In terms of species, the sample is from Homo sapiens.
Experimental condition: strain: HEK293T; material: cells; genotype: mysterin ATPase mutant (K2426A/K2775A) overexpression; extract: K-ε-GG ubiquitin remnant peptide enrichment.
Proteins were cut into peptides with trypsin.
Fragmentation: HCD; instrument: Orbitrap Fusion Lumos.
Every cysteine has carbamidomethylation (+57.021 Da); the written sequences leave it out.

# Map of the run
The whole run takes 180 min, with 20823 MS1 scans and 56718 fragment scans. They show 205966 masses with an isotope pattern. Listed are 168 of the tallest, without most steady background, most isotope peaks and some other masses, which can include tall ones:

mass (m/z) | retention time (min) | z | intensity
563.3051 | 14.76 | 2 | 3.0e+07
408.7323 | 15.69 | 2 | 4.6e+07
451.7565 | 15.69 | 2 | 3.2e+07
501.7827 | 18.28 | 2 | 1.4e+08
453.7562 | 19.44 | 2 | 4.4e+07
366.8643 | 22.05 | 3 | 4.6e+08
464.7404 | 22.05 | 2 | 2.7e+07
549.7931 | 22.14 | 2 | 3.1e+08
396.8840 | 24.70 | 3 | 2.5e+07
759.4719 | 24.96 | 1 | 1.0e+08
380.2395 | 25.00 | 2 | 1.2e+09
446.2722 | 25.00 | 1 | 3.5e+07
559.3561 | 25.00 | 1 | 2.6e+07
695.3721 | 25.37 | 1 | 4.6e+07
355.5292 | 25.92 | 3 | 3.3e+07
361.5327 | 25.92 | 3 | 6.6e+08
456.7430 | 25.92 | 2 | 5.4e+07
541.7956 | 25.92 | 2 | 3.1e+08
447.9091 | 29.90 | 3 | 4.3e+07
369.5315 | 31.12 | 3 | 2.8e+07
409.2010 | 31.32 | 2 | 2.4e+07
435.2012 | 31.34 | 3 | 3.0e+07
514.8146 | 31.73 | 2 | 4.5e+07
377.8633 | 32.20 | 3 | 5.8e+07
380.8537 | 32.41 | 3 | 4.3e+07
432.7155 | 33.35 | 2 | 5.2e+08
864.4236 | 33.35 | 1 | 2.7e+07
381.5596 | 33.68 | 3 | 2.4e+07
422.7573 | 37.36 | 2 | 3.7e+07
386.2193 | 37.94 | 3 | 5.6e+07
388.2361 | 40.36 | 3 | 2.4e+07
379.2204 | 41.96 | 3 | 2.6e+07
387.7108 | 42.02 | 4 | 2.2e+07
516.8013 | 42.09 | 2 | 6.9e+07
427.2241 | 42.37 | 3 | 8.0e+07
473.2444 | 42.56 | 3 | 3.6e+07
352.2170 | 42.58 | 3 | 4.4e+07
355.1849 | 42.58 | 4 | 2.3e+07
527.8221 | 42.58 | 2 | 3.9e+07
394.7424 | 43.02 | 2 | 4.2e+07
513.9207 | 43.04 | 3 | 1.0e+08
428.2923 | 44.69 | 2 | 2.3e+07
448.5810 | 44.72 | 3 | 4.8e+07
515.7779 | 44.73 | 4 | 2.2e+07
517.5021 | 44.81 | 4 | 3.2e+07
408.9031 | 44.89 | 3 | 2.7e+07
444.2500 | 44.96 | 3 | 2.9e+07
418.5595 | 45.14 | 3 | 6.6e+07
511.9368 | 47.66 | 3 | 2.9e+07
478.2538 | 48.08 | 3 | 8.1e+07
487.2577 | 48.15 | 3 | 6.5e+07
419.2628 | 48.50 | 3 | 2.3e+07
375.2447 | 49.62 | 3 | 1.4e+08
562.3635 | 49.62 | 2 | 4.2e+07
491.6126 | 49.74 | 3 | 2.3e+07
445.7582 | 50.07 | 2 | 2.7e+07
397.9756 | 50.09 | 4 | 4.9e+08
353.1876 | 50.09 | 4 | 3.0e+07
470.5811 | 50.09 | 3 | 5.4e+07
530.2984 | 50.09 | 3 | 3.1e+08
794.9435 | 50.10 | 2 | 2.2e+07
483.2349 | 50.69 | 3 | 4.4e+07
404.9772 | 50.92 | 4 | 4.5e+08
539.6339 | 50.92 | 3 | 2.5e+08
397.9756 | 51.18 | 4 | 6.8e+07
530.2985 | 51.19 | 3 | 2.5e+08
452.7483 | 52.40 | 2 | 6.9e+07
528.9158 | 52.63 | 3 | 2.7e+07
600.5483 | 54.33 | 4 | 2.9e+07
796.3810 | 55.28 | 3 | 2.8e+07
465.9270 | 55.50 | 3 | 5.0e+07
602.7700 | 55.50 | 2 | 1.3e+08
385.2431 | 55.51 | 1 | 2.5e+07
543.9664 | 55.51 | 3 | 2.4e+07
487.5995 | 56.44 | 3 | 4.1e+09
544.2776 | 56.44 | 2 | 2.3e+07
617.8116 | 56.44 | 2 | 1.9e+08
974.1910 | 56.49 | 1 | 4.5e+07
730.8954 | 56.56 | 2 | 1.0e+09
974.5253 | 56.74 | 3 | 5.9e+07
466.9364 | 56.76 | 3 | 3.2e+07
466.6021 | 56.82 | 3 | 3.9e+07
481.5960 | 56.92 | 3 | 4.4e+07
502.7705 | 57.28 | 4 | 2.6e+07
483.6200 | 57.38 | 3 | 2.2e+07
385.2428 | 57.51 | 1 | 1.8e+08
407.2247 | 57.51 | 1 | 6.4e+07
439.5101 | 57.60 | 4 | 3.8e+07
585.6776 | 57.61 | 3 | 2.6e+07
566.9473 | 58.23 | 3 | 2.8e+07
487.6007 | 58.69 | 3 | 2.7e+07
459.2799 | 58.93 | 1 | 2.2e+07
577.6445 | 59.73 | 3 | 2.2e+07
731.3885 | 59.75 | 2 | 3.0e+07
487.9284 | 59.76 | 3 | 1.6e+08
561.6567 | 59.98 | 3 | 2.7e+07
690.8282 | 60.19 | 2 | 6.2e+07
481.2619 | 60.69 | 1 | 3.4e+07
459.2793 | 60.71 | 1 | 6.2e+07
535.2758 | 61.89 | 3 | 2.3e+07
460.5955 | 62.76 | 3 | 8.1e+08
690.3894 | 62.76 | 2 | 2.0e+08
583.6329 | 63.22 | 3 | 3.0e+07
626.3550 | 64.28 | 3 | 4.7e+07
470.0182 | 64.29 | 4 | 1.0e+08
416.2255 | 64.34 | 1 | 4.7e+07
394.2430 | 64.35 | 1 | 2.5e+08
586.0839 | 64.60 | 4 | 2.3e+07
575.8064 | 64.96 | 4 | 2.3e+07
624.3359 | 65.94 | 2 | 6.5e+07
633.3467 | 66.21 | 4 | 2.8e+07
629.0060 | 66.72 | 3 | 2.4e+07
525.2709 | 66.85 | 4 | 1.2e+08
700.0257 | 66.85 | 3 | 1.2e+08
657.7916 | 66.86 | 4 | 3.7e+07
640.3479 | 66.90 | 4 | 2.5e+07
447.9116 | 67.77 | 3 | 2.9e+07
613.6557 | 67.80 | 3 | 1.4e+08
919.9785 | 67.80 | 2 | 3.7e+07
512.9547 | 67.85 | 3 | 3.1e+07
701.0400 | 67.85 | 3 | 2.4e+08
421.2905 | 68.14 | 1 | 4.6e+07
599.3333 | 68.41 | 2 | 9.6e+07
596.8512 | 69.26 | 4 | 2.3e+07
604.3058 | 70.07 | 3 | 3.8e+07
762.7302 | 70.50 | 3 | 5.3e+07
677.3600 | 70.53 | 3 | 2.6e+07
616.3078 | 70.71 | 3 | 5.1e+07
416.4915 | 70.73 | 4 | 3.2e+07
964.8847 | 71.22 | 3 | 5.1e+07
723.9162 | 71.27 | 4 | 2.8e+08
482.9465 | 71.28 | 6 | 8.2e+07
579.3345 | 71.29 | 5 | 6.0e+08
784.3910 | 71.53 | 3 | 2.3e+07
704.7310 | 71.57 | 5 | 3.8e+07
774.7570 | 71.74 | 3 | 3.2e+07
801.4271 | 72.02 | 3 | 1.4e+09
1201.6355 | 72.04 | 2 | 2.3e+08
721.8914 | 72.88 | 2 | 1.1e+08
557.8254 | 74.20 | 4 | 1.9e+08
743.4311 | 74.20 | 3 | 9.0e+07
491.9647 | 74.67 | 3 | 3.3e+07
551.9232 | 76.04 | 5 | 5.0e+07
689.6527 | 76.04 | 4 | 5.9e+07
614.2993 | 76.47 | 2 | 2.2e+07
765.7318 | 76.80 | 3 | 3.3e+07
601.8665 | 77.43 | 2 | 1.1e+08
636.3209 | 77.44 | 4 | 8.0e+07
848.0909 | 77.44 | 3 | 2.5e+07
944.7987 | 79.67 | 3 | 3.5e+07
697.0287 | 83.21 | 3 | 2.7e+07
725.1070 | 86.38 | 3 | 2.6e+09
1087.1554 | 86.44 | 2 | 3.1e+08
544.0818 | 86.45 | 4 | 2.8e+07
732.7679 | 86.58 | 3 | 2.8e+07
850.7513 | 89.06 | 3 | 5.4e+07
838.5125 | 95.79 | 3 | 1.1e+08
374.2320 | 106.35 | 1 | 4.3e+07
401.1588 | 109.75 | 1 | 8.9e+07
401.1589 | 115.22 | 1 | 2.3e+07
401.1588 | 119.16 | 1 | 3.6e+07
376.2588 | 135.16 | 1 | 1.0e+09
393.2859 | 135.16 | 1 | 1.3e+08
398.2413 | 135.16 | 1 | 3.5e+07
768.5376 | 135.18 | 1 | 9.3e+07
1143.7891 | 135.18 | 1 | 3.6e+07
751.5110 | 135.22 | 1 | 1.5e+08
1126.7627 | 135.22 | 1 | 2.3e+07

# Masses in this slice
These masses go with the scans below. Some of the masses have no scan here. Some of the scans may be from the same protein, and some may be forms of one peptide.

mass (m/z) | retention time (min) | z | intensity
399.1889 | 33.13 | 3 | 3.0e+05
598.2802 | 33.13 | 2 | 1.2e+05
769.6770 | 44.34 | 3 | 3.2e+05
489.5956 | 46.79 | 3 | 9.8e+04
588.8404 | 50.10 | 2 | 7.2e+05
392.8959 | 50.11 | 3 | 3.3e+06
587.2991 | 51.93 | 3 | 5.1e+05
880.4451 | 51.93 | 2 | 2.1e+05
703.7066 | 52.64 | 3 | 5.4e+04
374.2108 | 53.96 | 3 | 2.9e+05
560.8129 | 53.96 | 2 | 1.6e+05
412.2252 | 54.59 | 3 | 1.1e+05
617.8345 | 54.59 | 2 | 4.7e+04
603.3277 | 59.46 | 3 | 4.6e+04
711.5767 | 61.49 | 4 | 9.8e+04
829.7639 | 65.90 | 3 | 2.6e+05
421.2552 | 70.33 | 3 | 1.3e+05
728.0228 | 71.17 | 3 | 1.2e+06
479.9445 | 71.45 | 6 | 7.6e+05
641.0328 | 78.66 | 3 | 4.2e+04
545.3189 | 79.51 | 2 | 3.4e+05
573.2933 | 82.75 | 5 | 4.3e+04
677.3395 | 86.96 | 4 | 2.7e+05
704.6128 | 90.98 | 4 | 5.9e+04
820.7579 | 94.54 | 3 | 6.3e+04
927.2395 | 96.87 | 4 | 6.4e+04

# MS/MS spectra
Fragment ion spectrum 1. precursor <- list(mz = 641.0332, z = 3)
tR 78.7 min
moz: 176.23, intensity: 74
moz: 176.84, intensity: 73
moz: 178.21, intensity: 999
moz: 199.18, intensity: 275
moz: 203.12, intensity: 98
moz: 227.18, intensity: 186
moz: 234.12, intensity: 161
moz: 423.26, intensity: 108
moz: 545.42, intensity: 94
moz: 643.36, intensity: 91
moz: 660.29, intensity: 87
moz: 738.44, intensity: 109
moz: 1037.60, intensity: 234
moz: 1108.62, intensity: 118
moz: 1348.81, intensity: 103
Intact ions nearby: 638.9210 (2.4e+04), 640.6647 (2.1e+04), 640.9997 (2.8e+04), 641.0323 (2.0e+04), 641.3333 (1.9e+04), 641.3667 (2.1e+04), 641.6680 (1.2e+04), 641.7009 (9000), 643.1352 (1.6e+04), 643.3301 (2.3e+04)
First choice: ILMVGLDAAGK[GG]TTILYK
Probability: 90%
Annotation:
423.26	y3
738.44	y6
1037.60	y8
1108.62	y9
227.18	b2
199.18	a2

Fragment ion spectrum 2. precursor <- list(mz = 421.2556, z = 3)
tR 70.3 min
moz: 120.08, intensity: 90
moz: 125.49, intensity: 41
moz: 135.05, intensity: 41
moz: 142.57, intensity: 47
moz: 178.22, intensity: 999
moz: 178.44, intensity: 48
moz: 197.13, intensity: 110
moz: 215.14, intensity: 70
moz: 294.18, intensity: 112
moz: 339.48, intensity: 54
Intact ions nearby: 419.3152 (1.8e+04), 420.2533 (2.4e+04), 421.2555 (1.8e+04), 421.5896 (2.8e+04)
First choice: TLKDVIALNFK
Probability: 40%
Annotation:
294.18	y2
215.14	b2
197.13	b2-H2O
120.08	imm(F)

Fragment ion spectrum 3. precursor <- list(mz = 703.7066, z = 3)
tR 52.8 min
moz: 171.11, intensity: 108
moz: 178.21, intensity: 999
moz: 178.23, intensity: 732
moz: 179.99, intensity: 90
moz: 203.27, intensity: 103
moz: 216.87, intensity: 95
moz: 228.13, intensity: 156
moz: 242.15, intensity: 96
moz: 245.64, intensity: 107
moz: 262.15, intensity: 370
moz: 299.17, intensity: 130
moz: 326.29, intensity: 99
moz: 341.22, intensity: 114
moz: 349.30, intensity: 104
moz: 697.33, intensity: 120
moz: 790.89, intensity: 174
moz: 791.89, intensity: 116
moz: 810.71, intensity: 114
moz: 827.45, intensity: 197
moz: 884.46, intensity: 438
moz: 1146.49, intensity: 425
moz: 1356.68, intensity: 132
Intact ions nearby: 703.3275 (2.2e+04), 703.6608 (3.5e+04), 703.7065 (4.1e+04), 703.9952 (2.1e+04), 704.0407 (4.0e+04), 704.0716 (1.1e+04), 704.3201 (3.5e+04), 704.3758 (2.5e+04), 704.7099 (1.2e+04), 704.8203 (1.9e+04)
First choice: VAGALVQNTEK[GG]GPNAEQLR
Probability: 90%
Annotation:
827.45	y7
884.46	y8
1356.68	y11
171.11	b2
228.13	b3
299.17	b4
790.89	y13-H2O(2+)
242.15	int(GAL)
341.22	int(LVQ)

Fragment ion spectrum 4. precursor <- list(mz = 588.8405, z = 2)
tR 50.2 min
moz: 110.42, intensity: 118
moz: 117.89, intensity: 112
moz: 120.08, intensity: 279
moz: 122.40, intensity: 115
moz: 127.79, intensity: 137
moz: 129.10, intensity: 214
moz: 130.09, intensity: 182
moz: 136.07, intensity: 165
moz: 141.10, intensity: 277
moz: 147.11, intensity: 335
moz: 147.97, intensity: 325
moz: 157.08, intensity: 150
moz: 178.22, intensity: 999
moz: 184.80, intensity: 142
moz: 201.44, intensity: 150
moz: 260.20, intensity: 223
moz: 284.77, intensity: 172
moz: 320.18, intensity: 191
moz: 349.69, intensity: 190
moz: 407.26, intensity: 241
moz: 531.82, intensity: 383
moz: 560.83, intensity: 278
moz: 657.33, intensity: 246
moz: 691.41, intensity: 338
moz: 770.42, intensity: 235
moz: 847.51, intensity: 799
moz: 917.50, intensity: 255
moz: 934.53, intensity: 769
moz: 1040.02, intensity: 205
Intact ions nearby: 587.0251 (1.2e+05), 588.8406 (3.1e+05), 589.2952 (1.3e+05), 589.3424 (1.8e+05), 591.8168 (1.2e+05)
First choice: K[GG]SGVGNIFIK
Probability: 99%
Annotation:
147.11	y1
260.20	y2
407.26	y3
691.41	y6
847.51	y8
934.53	y9
657.33	b6
770.42	b7
917.50	b8
129.10	y1-H2O
130.09	y1-NH3
120.08	imm(F)

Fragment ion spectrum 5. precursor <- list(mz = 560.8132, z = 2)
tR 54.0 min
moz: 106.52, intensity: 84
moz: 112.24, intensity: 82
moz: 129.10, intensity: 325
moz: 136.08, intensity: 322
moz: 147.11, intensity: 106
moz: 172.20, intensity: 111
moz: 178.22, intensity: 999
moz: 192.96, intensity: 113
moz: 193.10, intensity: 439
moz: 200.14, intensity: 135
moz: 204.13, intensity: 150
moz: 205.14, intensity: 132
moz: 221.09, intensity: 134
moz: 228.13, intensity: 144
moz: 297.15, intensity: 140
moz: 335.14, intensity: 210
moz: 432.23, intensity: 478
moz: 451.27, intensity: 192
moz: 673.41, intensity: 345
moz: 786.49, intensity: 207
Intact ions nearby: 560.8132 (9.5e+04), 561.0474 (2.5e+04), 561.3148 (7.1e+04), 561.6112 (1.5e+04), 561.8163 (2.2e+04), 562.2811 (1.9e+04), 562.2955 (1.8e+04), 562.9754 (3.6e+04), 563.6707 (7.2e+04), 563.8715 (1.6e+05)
First choice: GYNLLKPMGK
Probability: 99%
Annotation:
147.11	y1
204.13	y2
432.23	y4
673.41	y6
786.49	y7
221.09	b2
335.14	b3
129.10	y1-H2O
193.10	a2
228.13	int(NL)
136.08	imm(Y)

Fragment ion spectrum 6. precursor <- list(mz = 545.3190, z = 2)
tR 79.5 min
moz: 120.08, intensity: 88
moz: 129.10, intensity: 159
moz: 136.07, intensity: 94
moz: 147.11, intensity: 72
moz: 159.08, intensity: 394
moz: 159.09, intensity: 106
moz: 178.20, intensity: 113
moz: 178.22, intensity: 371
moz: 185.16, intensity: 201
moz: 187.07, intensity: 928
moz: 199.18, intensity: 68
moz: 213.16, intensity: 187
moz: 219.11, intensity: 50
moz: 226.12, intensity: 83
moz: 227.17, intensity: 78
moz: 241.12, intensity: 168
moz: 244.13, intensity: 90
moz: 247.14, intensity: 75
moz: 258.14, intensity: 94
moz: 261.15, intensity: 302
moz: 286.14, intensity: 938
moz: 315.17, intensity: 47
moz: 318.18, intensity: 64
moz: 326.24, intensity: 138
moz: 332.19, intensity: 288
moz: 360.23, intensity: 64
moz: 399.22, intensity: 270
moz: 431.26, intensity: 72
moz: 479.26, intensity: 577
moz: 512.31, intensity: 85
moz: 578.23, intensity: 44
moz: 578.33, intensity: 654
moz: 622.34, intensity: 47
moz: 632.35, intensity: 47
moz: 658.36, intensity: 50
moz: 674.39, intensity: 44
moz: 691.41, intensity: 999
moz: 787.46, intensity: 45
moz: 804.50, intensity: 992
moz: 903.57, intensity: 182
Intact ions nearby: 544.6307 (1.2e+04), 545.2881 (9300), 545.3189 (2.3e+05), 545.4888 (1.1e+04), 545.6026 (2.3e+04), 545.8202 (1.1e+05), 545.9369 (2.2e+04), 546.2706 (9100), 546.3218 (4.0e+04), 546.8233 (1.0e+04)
First choice: DAVLLVFANK
Probability: 99%
Annotation:
147.11	y1
261.15	y2
332.19	y3
479.26	y4
578.33	y5
691.41	y6
804.50	y7
903.57	y8
187.07	b2
286.14	b3
399.22	b4
512.31	b5
129.10	y1-H2O
244.13	y2-NH3
315.17	y3-NH3
787.46	y7-NH3
159.08	a2
258.14	a3
185.16	int(VL-CO)
199.18	int(LL-CO)
213.16	int(VL)
219.11	int(FA)
227.17	int(LL)
247.14	int(VF)
318.18	int(VFA)
326.24	int(VLL)
360.23	int(LVF)
431.26	int(LVFA)
120.08	imm(F)

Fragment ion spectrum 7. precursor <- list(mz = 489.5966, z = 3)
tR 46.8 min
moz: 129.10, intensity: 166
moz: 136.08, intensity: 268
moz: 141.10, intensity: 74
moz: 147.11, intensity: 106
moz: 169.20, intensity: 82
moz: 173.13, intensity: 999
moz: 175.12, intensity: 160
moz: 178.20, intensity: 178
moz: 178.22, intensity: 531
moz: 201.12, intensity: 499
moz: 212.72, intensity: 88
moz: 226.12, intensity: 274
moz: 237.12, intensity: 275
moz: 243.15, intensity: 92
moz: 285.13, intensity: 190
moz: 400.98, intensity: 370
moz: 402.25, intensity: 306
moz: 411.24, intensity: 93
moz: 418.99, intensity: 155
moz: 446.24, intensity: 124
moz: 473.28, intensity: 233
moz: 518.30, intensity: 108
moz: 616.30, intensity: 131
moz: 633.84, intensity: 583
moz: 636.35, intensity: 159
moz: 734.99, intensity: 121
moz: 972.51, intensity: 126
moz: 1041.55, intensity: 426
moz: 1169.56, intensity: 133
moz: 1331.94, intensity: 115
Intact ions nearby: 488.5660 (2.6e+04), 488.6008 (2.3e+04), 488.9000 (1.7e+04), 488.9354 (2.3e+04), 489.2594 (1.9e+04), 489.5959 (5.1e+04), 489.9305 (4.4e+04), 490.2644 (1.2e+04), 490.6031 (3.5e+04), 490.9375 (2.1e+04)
First choice: TVPQYK[GG]YAAGVR
Probability: 99%
Annotation:
175.12	y1
402.25	y4
473.28	y5
636.35	y6
1041.55	y8
633.84	y10(2+)
201.12	b2
173.13	a2
226.12	int(PQ)
136.08	imm(Y)

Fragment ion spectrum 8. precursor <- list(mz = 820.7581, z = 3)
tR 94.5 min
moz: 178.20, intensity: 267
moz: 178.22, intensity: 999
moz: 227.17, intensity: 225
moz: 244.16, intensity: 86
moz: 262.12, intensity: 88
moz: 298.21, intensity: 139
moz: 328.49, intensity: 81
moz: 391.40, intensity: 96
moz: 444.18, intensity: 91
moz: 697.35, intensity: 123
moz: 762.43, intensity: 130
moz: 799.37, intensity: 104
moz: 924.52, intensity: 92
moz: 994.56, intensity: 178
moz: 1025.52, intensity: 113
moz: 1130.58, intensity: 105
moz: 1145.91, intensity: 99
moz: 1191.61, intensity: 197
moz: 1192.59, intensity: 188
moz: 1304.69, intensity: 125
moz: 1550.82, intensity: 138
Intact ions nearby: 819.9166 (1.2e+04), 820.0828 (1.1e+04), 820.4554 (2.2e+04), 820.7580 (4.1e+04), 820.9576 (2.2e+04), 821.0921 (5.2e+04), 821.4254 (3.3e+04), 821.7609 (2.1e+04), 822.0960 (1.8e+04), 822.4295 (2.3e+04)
First choice: LLALGQGAWDMIDSQVFK[GG]EPK
Probability: 90%
Annotation:
244.16	y2
762.43	y5
1191.61	y9
1304.69	y10
227.17	b2
298.21	b3
1025.52	b10

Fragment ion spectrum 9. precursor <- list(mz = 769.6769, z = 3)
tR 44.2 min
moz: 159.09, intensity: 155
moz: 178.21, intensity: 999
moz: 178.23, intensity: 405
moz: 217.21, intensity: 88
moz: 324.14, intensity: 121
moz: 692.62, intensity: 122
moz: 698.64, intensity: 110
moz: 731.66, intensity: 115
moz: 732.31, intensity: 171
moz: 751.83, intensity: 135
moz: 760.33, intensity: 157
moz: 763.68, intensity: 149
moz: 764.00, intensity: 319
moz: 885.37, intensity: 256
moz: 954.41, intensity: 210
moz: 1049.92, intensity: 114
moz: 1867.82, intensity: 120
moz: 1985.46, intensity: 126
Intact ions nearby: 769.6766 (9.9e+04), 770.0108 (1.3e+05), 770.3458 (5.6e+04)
First choice: LTWHSYPSEDDDKKDDK[GG]N
Probability: 30%
Could also be: LTWHSYPSEDDDK[GG]KDDKN 15%; LTWHSYPSEDDDKK[GG]DDKN 15%
Annotation (first sequence):
760.33	y12(2+)
885.37	y14(2+)
751.83	y12-NH3(2+)
763.68	precursor-H2O(3+)
764.00	precursor-NH3(3+)
159.09	imm(W)

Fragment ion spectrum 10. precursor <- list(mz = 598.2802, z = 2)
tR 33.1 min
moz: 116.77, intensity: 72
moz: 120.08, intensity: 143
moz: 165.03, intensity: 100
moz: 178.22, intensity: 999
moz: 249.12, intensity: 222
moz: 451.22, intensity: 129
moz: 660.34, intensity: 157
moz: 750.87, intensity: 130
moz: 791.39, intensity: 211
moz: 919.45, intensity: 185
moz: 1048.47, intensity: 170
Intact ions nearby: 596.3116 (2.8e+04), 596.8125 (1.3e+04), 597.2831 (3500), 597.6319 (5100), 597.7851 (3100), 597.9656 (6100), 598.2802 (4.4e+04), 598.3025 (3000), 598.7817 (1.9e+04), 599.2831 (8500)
First choice: FEQMK[GG]QDR
Probability: 99%
Annotation:
660.34	y4
791.39	y5
919.45	y6
1048.47	y7
451.22	y6-H2O(2+)
249.12	a2
120.08	imm(F)

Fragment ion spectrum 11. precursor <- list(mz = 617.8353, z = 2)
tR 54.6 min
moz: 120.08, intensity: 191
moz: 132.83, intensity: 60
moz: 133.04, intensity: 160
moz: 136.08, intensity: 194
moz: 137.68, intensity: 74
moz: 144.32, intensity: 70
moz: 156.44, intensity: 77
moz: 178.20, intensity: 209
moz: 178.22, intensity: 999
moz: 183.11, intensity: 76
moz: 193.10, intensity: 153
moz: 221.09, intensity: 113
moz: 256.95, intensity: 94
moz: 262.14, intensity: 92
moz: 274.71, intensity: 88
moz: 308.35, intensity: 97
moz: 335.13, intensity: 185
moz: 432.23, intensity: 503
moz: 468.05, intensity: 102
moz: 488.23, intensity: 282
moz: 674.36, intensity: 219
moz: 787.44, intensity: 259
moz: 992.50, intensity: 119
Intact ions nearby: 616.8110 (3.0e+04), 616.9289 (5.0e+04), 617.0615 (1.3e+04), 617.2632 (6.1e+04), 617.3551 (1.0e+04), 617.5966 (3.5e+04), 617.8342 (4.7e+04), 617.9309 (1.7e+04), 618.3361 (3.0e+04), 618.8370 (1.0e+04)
Compared with scan 5, the neutral mass is about 114.04 Da heavier. The peaks in common include that scan's b2, b3 and y4. Shifted by that mass: scan 5's y6 to 787.44.
First choice: GYNLLK[GG]PMGK
Probability: 99%
Annotation:
432.23	y4
674.36	y5
787.44	y6
221.09	b2
335.13	b3
193.10	a2
136.08	imm(Y)

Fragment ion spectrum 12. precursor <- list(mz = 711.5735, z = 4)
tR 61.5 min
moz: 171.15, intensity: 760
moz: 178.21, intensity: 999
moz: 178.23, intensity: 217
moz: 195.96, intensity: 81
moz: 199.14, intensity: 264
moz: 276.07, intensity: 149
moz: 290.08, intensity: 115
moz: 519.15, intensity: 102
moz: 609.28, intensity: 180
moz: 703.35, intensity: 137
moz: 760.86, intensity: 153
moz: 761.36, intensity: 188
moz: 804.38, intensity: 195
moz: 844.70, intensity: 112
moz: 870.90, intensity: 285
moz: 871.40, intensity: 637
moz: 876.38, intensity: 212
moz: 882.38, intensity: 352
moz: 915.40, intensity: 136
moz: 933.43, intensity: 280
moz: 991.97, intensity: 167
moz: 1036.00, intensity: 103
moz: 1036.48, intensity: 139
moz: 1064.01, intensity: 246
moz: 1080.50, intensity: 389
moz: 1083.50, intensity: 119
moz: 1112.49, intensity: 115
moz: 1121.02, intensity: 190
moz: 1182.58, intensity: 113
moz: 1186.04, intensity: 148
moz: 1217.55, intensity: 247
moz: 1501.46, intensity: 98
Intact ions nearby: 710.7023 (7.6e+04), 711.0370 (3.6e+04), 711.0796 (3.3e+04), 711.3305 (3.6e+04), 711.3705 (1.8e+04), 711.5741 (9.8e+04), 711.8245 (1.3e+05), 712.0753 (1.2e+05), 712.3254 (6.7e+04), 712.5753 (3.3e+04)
First choice: VVCDENGSK[GG]GYGFVHFETQEAAER
Probability: 90%
Annotation:
804.38	y7
933.43	y8
1080.50	y9
1217.55	y10
609.28	y10(2+)
760.86	y13(2+)
870.90	y15(2+)
991.97	y16(2+)
1121.02	y19(2+)
915.40	y23(3+)
199.14	b2
171.15	a2
276.07	int(CD)
761.36	y13(2+) isotope

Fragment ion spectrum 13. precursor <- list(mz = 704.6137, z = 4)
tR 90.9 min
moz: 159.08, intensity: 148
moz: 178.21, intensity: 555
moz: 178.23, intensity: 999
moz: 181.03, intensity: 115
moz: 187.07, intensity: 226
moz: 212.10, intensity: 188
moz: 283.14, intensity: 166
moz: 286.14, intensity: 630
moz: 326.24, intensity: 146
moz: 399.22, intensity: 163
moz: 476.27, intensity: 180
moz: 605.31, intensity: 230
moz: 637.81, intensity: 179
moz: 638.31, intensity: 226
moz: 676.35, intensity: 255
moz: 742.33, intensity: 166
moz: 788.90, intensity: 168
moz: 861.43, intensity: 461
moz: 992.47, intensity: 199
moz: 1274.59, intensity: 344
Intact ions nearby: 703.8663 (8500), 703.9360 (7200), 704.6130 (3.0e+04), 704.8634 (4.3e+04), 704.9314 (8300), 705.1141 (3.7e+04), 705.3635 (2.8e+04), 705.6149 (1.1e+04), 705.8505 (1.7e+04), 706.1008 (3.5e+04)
Against scan 6, this peptide measures about 1725.80 Da heavier. Recurring here: scan 6's b2, b3 and b4.
First choice: DAVLLVFANK[GG]QDLPNAMNAAEITDK
Probability: 90%
Annotation:
476.27	y4
605.31	y5
676.35	y6
861.43	y8
992.47	y9
1274.59	y12
637.81	y12(2+)
187.07	b2
286.14	b3
399.22	b4
159.08	a2
212.10	int(PN)
283.14	int(PNA)
326.24	int(VLL)
638.31	y12(2+) isotope

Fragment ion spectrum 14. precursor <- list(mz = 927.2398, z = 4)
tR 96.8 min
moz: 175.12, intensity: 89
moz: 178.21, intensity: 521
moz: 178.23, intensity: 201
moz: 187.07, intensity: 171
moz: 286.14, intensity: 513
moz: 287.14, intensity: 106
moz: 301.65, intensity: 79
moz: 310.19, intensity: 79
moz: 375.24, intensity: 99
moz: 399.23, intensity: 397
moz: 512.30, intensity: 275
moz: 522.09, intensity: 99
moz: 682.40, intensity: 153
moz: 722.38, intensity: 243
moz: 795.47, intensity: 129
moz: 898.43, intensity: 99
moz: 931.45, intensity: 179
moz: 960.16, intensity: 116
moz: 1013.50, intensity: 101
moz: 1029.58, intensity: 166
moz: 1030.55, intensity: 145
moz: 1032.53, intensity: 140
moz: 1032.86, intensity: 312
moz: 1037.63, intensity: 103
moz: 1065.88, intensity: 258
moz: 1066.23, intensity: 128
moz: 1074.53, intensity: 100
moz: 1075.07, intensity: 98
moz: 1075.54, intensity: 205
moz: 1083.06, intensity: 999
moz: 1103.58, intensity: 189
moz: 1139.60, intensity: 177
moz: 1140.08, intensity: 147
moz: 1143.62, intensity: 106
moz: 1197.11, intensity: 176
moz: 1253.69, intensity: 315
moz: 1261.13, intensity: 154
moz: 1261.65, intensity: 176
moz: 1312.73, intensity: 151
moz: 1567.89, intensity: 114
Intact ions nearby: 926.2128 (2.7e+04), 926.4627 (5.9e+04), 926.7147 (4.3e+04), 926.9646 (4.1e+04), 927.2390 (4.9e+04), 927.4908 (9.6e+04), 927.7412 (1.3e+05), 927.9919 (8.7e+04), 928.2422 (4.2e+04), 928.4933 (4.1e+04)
First choice: DAVLLVFANK[GG]QDLPNAMNAAEITDK[GG]LGLHSLR
Probability: 35%
Annotation:
175.12	y1
375.24	y3
682.40	y6
795.47	y7
1037.63	y8
1253.69	y10
1083.06	y19(2+)
722.38	y19(3+)
1139.60	y20(2+)
1197.11	y21(2+)
1261.13	y22(2+)
1032.53	y26(3+)
187.07	b2
286.14	b3
399.23	b4
512.30	b5
1074.53	y19-NH3(2+)

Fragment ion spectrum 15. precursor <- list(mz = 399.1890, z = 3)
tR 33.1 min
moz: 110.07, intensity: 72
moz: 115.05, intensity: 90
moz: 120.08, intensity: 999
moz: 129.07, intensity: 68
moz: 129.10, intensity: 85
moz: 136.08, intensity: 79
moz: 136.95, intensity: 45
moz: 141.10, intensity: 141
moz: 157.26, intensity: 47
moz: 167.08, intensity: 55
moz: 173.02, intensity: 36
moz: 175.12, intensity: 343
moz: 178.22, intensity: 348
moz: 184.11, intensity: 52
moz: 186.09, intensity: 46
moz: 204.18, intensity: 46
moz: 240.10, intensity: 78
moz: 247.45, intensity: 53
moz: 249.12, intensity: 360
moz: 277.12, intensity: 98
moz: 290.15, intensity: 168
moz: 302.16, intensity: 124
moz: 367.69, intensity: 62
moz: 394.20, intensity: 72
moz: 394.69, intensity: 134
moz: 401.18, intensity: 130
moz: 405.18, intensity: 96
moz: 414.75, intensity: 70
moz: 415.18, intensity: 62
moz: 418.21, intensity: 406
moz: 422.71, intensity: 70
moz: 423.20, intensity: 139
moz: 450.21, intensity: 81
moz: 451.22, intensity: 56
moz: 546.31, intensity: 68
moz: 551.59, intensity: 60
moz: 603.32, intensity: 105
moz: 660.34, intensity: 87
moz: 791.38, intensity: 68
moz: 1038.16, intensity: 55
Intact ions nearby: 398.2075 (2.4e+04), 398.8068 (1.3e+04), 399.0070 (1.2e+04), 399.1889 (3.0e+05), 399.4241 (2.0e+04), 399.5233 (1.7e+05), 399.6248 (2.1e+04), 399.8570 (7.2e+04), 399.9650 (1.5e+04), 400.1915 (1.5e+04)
First choice: FEQMK[GG]QDR
Probability: 99%
Annotation:
175.12	y1
290.15	y2
418.21	y3
660.34	y4
791.38	y5
277.12	b2
405.18	b3
401.18	y3-NH3
451.22	y6-H2O(2+)
249.12	a2
120.08	imm(F)

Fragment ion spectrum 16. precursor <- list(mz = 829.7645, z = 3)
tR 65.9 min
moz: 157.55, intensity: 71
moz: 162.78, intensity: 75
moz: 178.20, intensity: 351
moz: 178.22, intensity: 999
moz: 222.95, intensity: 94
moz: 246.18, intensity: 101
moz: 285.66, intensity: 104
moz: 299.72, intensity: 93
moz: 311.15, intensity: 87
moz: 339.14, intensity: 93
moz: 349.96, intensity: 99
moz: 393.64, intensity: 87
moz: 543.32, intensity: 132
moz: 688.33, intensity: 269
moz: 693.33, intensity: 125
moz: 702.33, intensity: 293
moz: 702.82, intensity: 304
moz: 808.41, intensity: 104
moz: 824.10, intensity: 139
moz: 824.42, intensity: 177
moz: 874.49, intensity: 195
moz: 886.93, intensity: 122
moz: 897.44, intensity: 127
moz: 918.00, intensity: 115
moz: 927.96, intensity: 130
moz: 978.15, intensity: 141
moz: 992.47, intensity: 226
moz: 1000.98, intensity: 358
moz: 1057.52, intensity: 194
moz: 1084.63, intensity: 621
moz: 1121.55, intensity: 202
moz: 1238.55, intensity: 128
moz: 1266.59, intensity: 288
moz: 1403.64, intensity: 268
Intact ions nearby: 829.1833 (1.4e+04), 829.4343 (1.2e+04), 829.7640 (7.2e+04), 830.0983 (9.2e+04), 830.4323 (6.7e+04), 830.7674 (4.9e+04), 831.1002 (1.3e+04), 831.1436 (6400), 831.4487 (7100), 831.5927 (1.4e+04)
First choice: unassigned

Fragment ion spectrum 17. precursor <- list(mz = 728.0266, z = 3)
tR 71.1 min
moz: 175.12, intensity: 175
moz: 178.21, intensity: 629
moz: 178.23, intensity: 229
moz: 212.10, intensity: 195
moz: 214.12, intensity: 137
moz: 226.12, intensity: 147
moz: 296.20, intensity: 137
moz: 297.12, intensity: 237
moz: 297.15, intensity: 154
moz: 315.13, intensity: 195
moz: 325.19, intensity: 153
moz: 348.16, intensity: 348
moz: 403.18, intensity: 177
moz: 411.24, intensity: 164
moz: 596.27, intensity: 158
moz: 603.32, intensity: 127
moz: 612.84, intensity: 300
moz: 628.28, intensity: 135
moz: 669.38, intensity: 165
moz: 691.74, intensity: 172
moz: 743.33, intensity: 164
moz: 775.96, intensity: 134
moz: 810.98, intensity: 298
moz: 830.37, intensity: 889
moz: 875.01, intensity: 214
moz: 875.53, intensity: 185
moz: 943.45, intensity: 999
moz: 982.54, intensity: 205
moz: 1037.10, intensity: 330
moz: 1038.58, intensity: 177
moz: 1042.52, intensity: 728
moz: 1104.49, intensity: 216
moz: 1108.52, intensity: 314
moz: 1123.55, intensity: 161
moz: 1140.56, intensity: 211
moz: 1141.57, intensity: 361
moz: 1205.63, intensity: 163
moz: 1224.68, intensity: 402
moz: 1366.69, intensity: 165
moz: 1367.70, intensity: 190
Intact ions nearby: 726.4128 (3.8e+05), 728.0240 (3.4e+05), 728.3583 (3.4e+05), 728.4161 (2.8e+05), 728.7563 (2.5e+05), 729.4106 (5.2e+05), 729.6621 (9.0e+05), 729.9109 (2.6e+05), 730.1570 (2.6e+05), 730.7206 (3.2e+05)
First choice: EANVK[GG]CPQVVISFYEER
Probability: 99%
Annotation:
175.12	y1
596.27	y4
743.33	y5
830.37	y6
943.45	y7
1042.52	y8
1141.57	y9
1366.69	y11
315.13	b3
1140.56	b9
297.12	b3-H2O
214.12	int(NV)
226.12	int(PQ)
325.19	int(PQV)
403.18	int(K[GG]C)
628.28	int(K[GG]CPQ)
1367.70	y11 isotope

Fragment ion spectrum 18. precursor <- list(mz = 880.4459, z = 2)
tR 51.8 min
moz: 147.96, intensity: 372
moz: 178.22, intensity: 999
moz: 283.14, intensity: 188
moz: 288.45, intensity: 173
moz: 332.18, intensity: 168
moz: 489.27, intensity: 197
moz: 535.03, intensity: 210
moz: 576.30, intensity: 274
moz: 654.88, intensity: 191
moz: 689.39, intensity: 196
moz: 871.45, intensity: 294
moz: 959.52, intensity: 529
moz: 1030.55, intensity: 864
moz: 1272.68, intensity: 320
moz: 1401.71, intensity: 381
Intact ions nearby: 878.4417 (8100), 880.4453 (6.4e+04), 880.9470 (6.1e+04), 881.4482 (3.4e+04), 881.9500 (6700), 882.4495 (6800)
First choice: SAAEEK[GG]AAQALSVQDK
Probability: 90%
Annotation:
489.27	y4
576.30	y5
689.39	y6
959.52	y9
1030.55	y10
1272.68	y11
1401.71	y12
871.45	precursor-H2O(2+)

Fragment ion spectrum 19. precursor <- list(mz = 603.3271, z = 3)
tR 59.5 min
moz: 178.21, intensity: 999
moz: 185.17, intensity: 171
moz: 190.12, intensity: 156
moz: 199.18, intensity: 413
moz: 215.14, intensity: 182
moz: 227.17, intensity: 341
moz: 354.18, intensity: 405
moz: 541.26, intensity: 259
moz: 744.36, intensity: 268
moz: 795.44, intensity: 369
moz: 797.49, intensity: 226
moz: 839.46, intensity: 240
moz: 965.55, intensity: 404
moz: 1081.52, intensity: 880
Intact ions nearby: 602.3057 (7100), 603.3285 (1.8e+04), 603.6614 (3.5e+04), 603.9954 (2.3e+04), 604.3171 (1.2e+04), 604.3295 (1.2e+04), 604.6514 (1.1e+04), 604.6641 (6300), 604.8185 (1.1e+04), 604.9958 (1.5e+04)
First choice: SK[GG]VDEAVAVLQAHQAK
Probability: 60%
Annotation:
795.44	y7
965.55	y9
744.36	b6

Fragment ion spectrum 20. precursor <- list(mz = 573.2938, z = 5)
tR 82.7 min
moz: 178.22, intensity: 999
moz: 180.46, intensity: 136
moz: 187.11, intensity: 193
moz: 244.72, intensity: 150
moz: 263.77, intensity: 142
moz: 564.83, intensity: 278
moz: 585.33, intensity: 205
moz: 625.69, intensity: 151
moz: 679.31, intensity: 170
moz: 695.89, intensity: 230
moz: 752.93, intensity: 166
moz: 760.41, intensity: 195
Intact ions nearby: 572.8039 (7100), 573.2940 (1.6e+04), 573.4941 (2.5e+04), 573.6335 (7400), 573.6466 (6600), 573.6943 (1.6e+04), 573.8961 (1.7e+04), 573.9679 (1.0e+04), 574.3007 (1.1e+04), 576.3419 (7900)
First choice: KVEEVLEEEEEEYVVEK[GG]VLDRR
Probability: 60%
Annotation:
564.83	y8(2+)
695.89	y10(2+)
760.41	y11(2+)
585.33	b5

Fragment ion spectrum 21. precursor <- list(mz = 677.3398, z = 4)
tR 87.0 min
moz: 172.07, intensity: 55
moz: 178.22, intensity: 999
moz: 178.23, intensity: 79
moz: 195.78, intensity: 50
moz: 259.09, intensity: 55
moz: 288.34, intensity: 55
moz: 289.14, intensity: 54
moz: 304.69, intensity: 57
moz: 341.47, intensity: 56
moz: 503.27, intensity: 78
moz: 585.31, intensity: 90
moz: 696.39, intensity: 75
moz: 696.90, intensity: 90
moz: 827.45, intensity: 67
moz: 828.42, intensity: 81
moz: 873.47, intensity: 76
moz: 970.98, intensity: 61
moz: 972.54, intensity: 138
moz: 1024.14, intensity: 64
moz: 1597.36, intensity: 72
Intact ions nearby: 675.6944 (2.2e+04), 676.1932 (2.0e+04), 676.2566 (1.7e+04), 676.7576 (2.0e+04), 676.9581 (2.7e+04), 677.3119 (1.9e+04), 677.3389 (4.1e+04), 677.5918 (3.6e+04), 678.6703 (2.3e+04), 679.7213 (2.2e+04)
First choice: KVEEVLEEEEEEYVVEK[GG]VLDR
Probability: 60%
Annotation:
873.47	y6
972.54	y7
585.31	b5
827.45	b7

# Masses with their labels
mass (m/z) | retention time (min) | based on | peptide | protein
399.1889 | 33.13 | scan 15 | FEQMK[GG]QDR | PABPC1 (or a close relative)
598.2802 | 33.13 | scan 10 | FEQMK[GG]QDR | PABPC1 (or a close relative)
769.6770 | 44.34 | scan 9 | LTWHSYPSEDDDKKDDK[GG]N (only a guess) | CBX1, if the peptide is right
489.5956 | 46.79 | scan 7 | TVPQYK[GG]YAAGVR | PABPC1
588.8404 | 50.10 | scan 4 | K[GG]SGVGNIFIK | PABPC1 (or a close relative)
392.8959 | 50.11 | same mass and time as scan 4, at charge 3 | K[GG]SGVGNIFIK | PABPC1 (or a close relative)
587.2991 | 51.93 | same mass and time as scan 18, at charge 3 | SAAEEK[GG]AAQALSVQDK | SLC19A1
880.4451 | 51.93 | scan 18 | SAAEEK[GG]AAQALSVQDK | SLC19A1
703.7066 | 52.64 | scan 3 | VAGALVQNTEK[GG]GPNAEQLR | PPP6R1
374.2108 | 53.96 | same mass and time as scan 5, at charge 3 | GYNLLKPMGK | VAT1
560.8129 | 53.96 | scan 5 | GYNLLKPMGK | VAT1
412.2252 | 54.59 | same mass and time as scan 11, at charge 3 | GYNLLK[GG]PMGK | VAT1
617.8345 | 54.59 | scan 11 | GYNLLK[GG]PMGK | VAT1
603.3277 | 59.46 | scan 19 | SK[GG]VDEAVAVLQAHQAK (uncertain) | PABPC1 (or a close relative), if the peptide is right
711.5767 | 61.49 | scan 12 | VVCDENGSK[GG]GYGFVHFETQEAAER | PABPC1
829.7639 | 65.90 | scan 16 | unknown | -
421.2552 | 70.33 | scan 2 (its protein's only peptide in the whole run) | TLKDVIALNFK (only a guess) | CNTNAP2, if the peptide is right (rests on one peptide)
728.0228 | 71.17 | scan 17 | EANVK[GG]CPQVVISFYEER | CBX1
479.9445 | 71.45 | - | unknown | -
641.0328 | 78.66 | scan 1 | ILMVGLDAAGK[GG]TTILYK | ARF1 (or a close relative)
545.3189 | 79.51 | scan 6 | DAVLLVFANK | ARF1 (or a close relative)
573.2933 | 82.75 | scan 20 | KVEEVLEEEEEEYVVEK[GG]VLDRR (uncertain) | CBX1, if the peptide is right
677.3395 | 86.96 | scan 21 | KVEEVLEEEEEEYVVEK[GG]VLDR (uncertain) | CBX1, if the peptide is right
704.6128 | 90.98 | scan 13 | DAVLLVFANK[GG]QDLPNAMNAAEITDK | ARF1 (or a close relative)
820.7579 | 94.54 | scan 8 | LLALGQGAWDMIDSQVFK[GG]EPK | NELFB
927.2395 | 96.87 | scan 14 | DAVLLVFANK[GG]QDLPNAMNAAEITDK[GG]LGLHSLR (only a guess) | ARF1 (or a close relative), if the peptide is right

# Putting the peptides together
- Scans 1, 6 and 13: 3 peptides of ADP-ribosylation factor 1 (ARF1, P84077). These scans cover residues 20-36 and 118-142 of its 181 residues. Each could also come from a close relative. Scan 14 may belong here too.
- Scans 4, 7, 10, 12 and 15: 4 peptides of Polyadenylate-binding protein 1 (PABPC1, P11940). These scans cover residues 95-104, 130-153, 280-287 and 507-518 of its 636 residues. 2 of the peptides could also come from a close relative. Scan 19 may belong here too.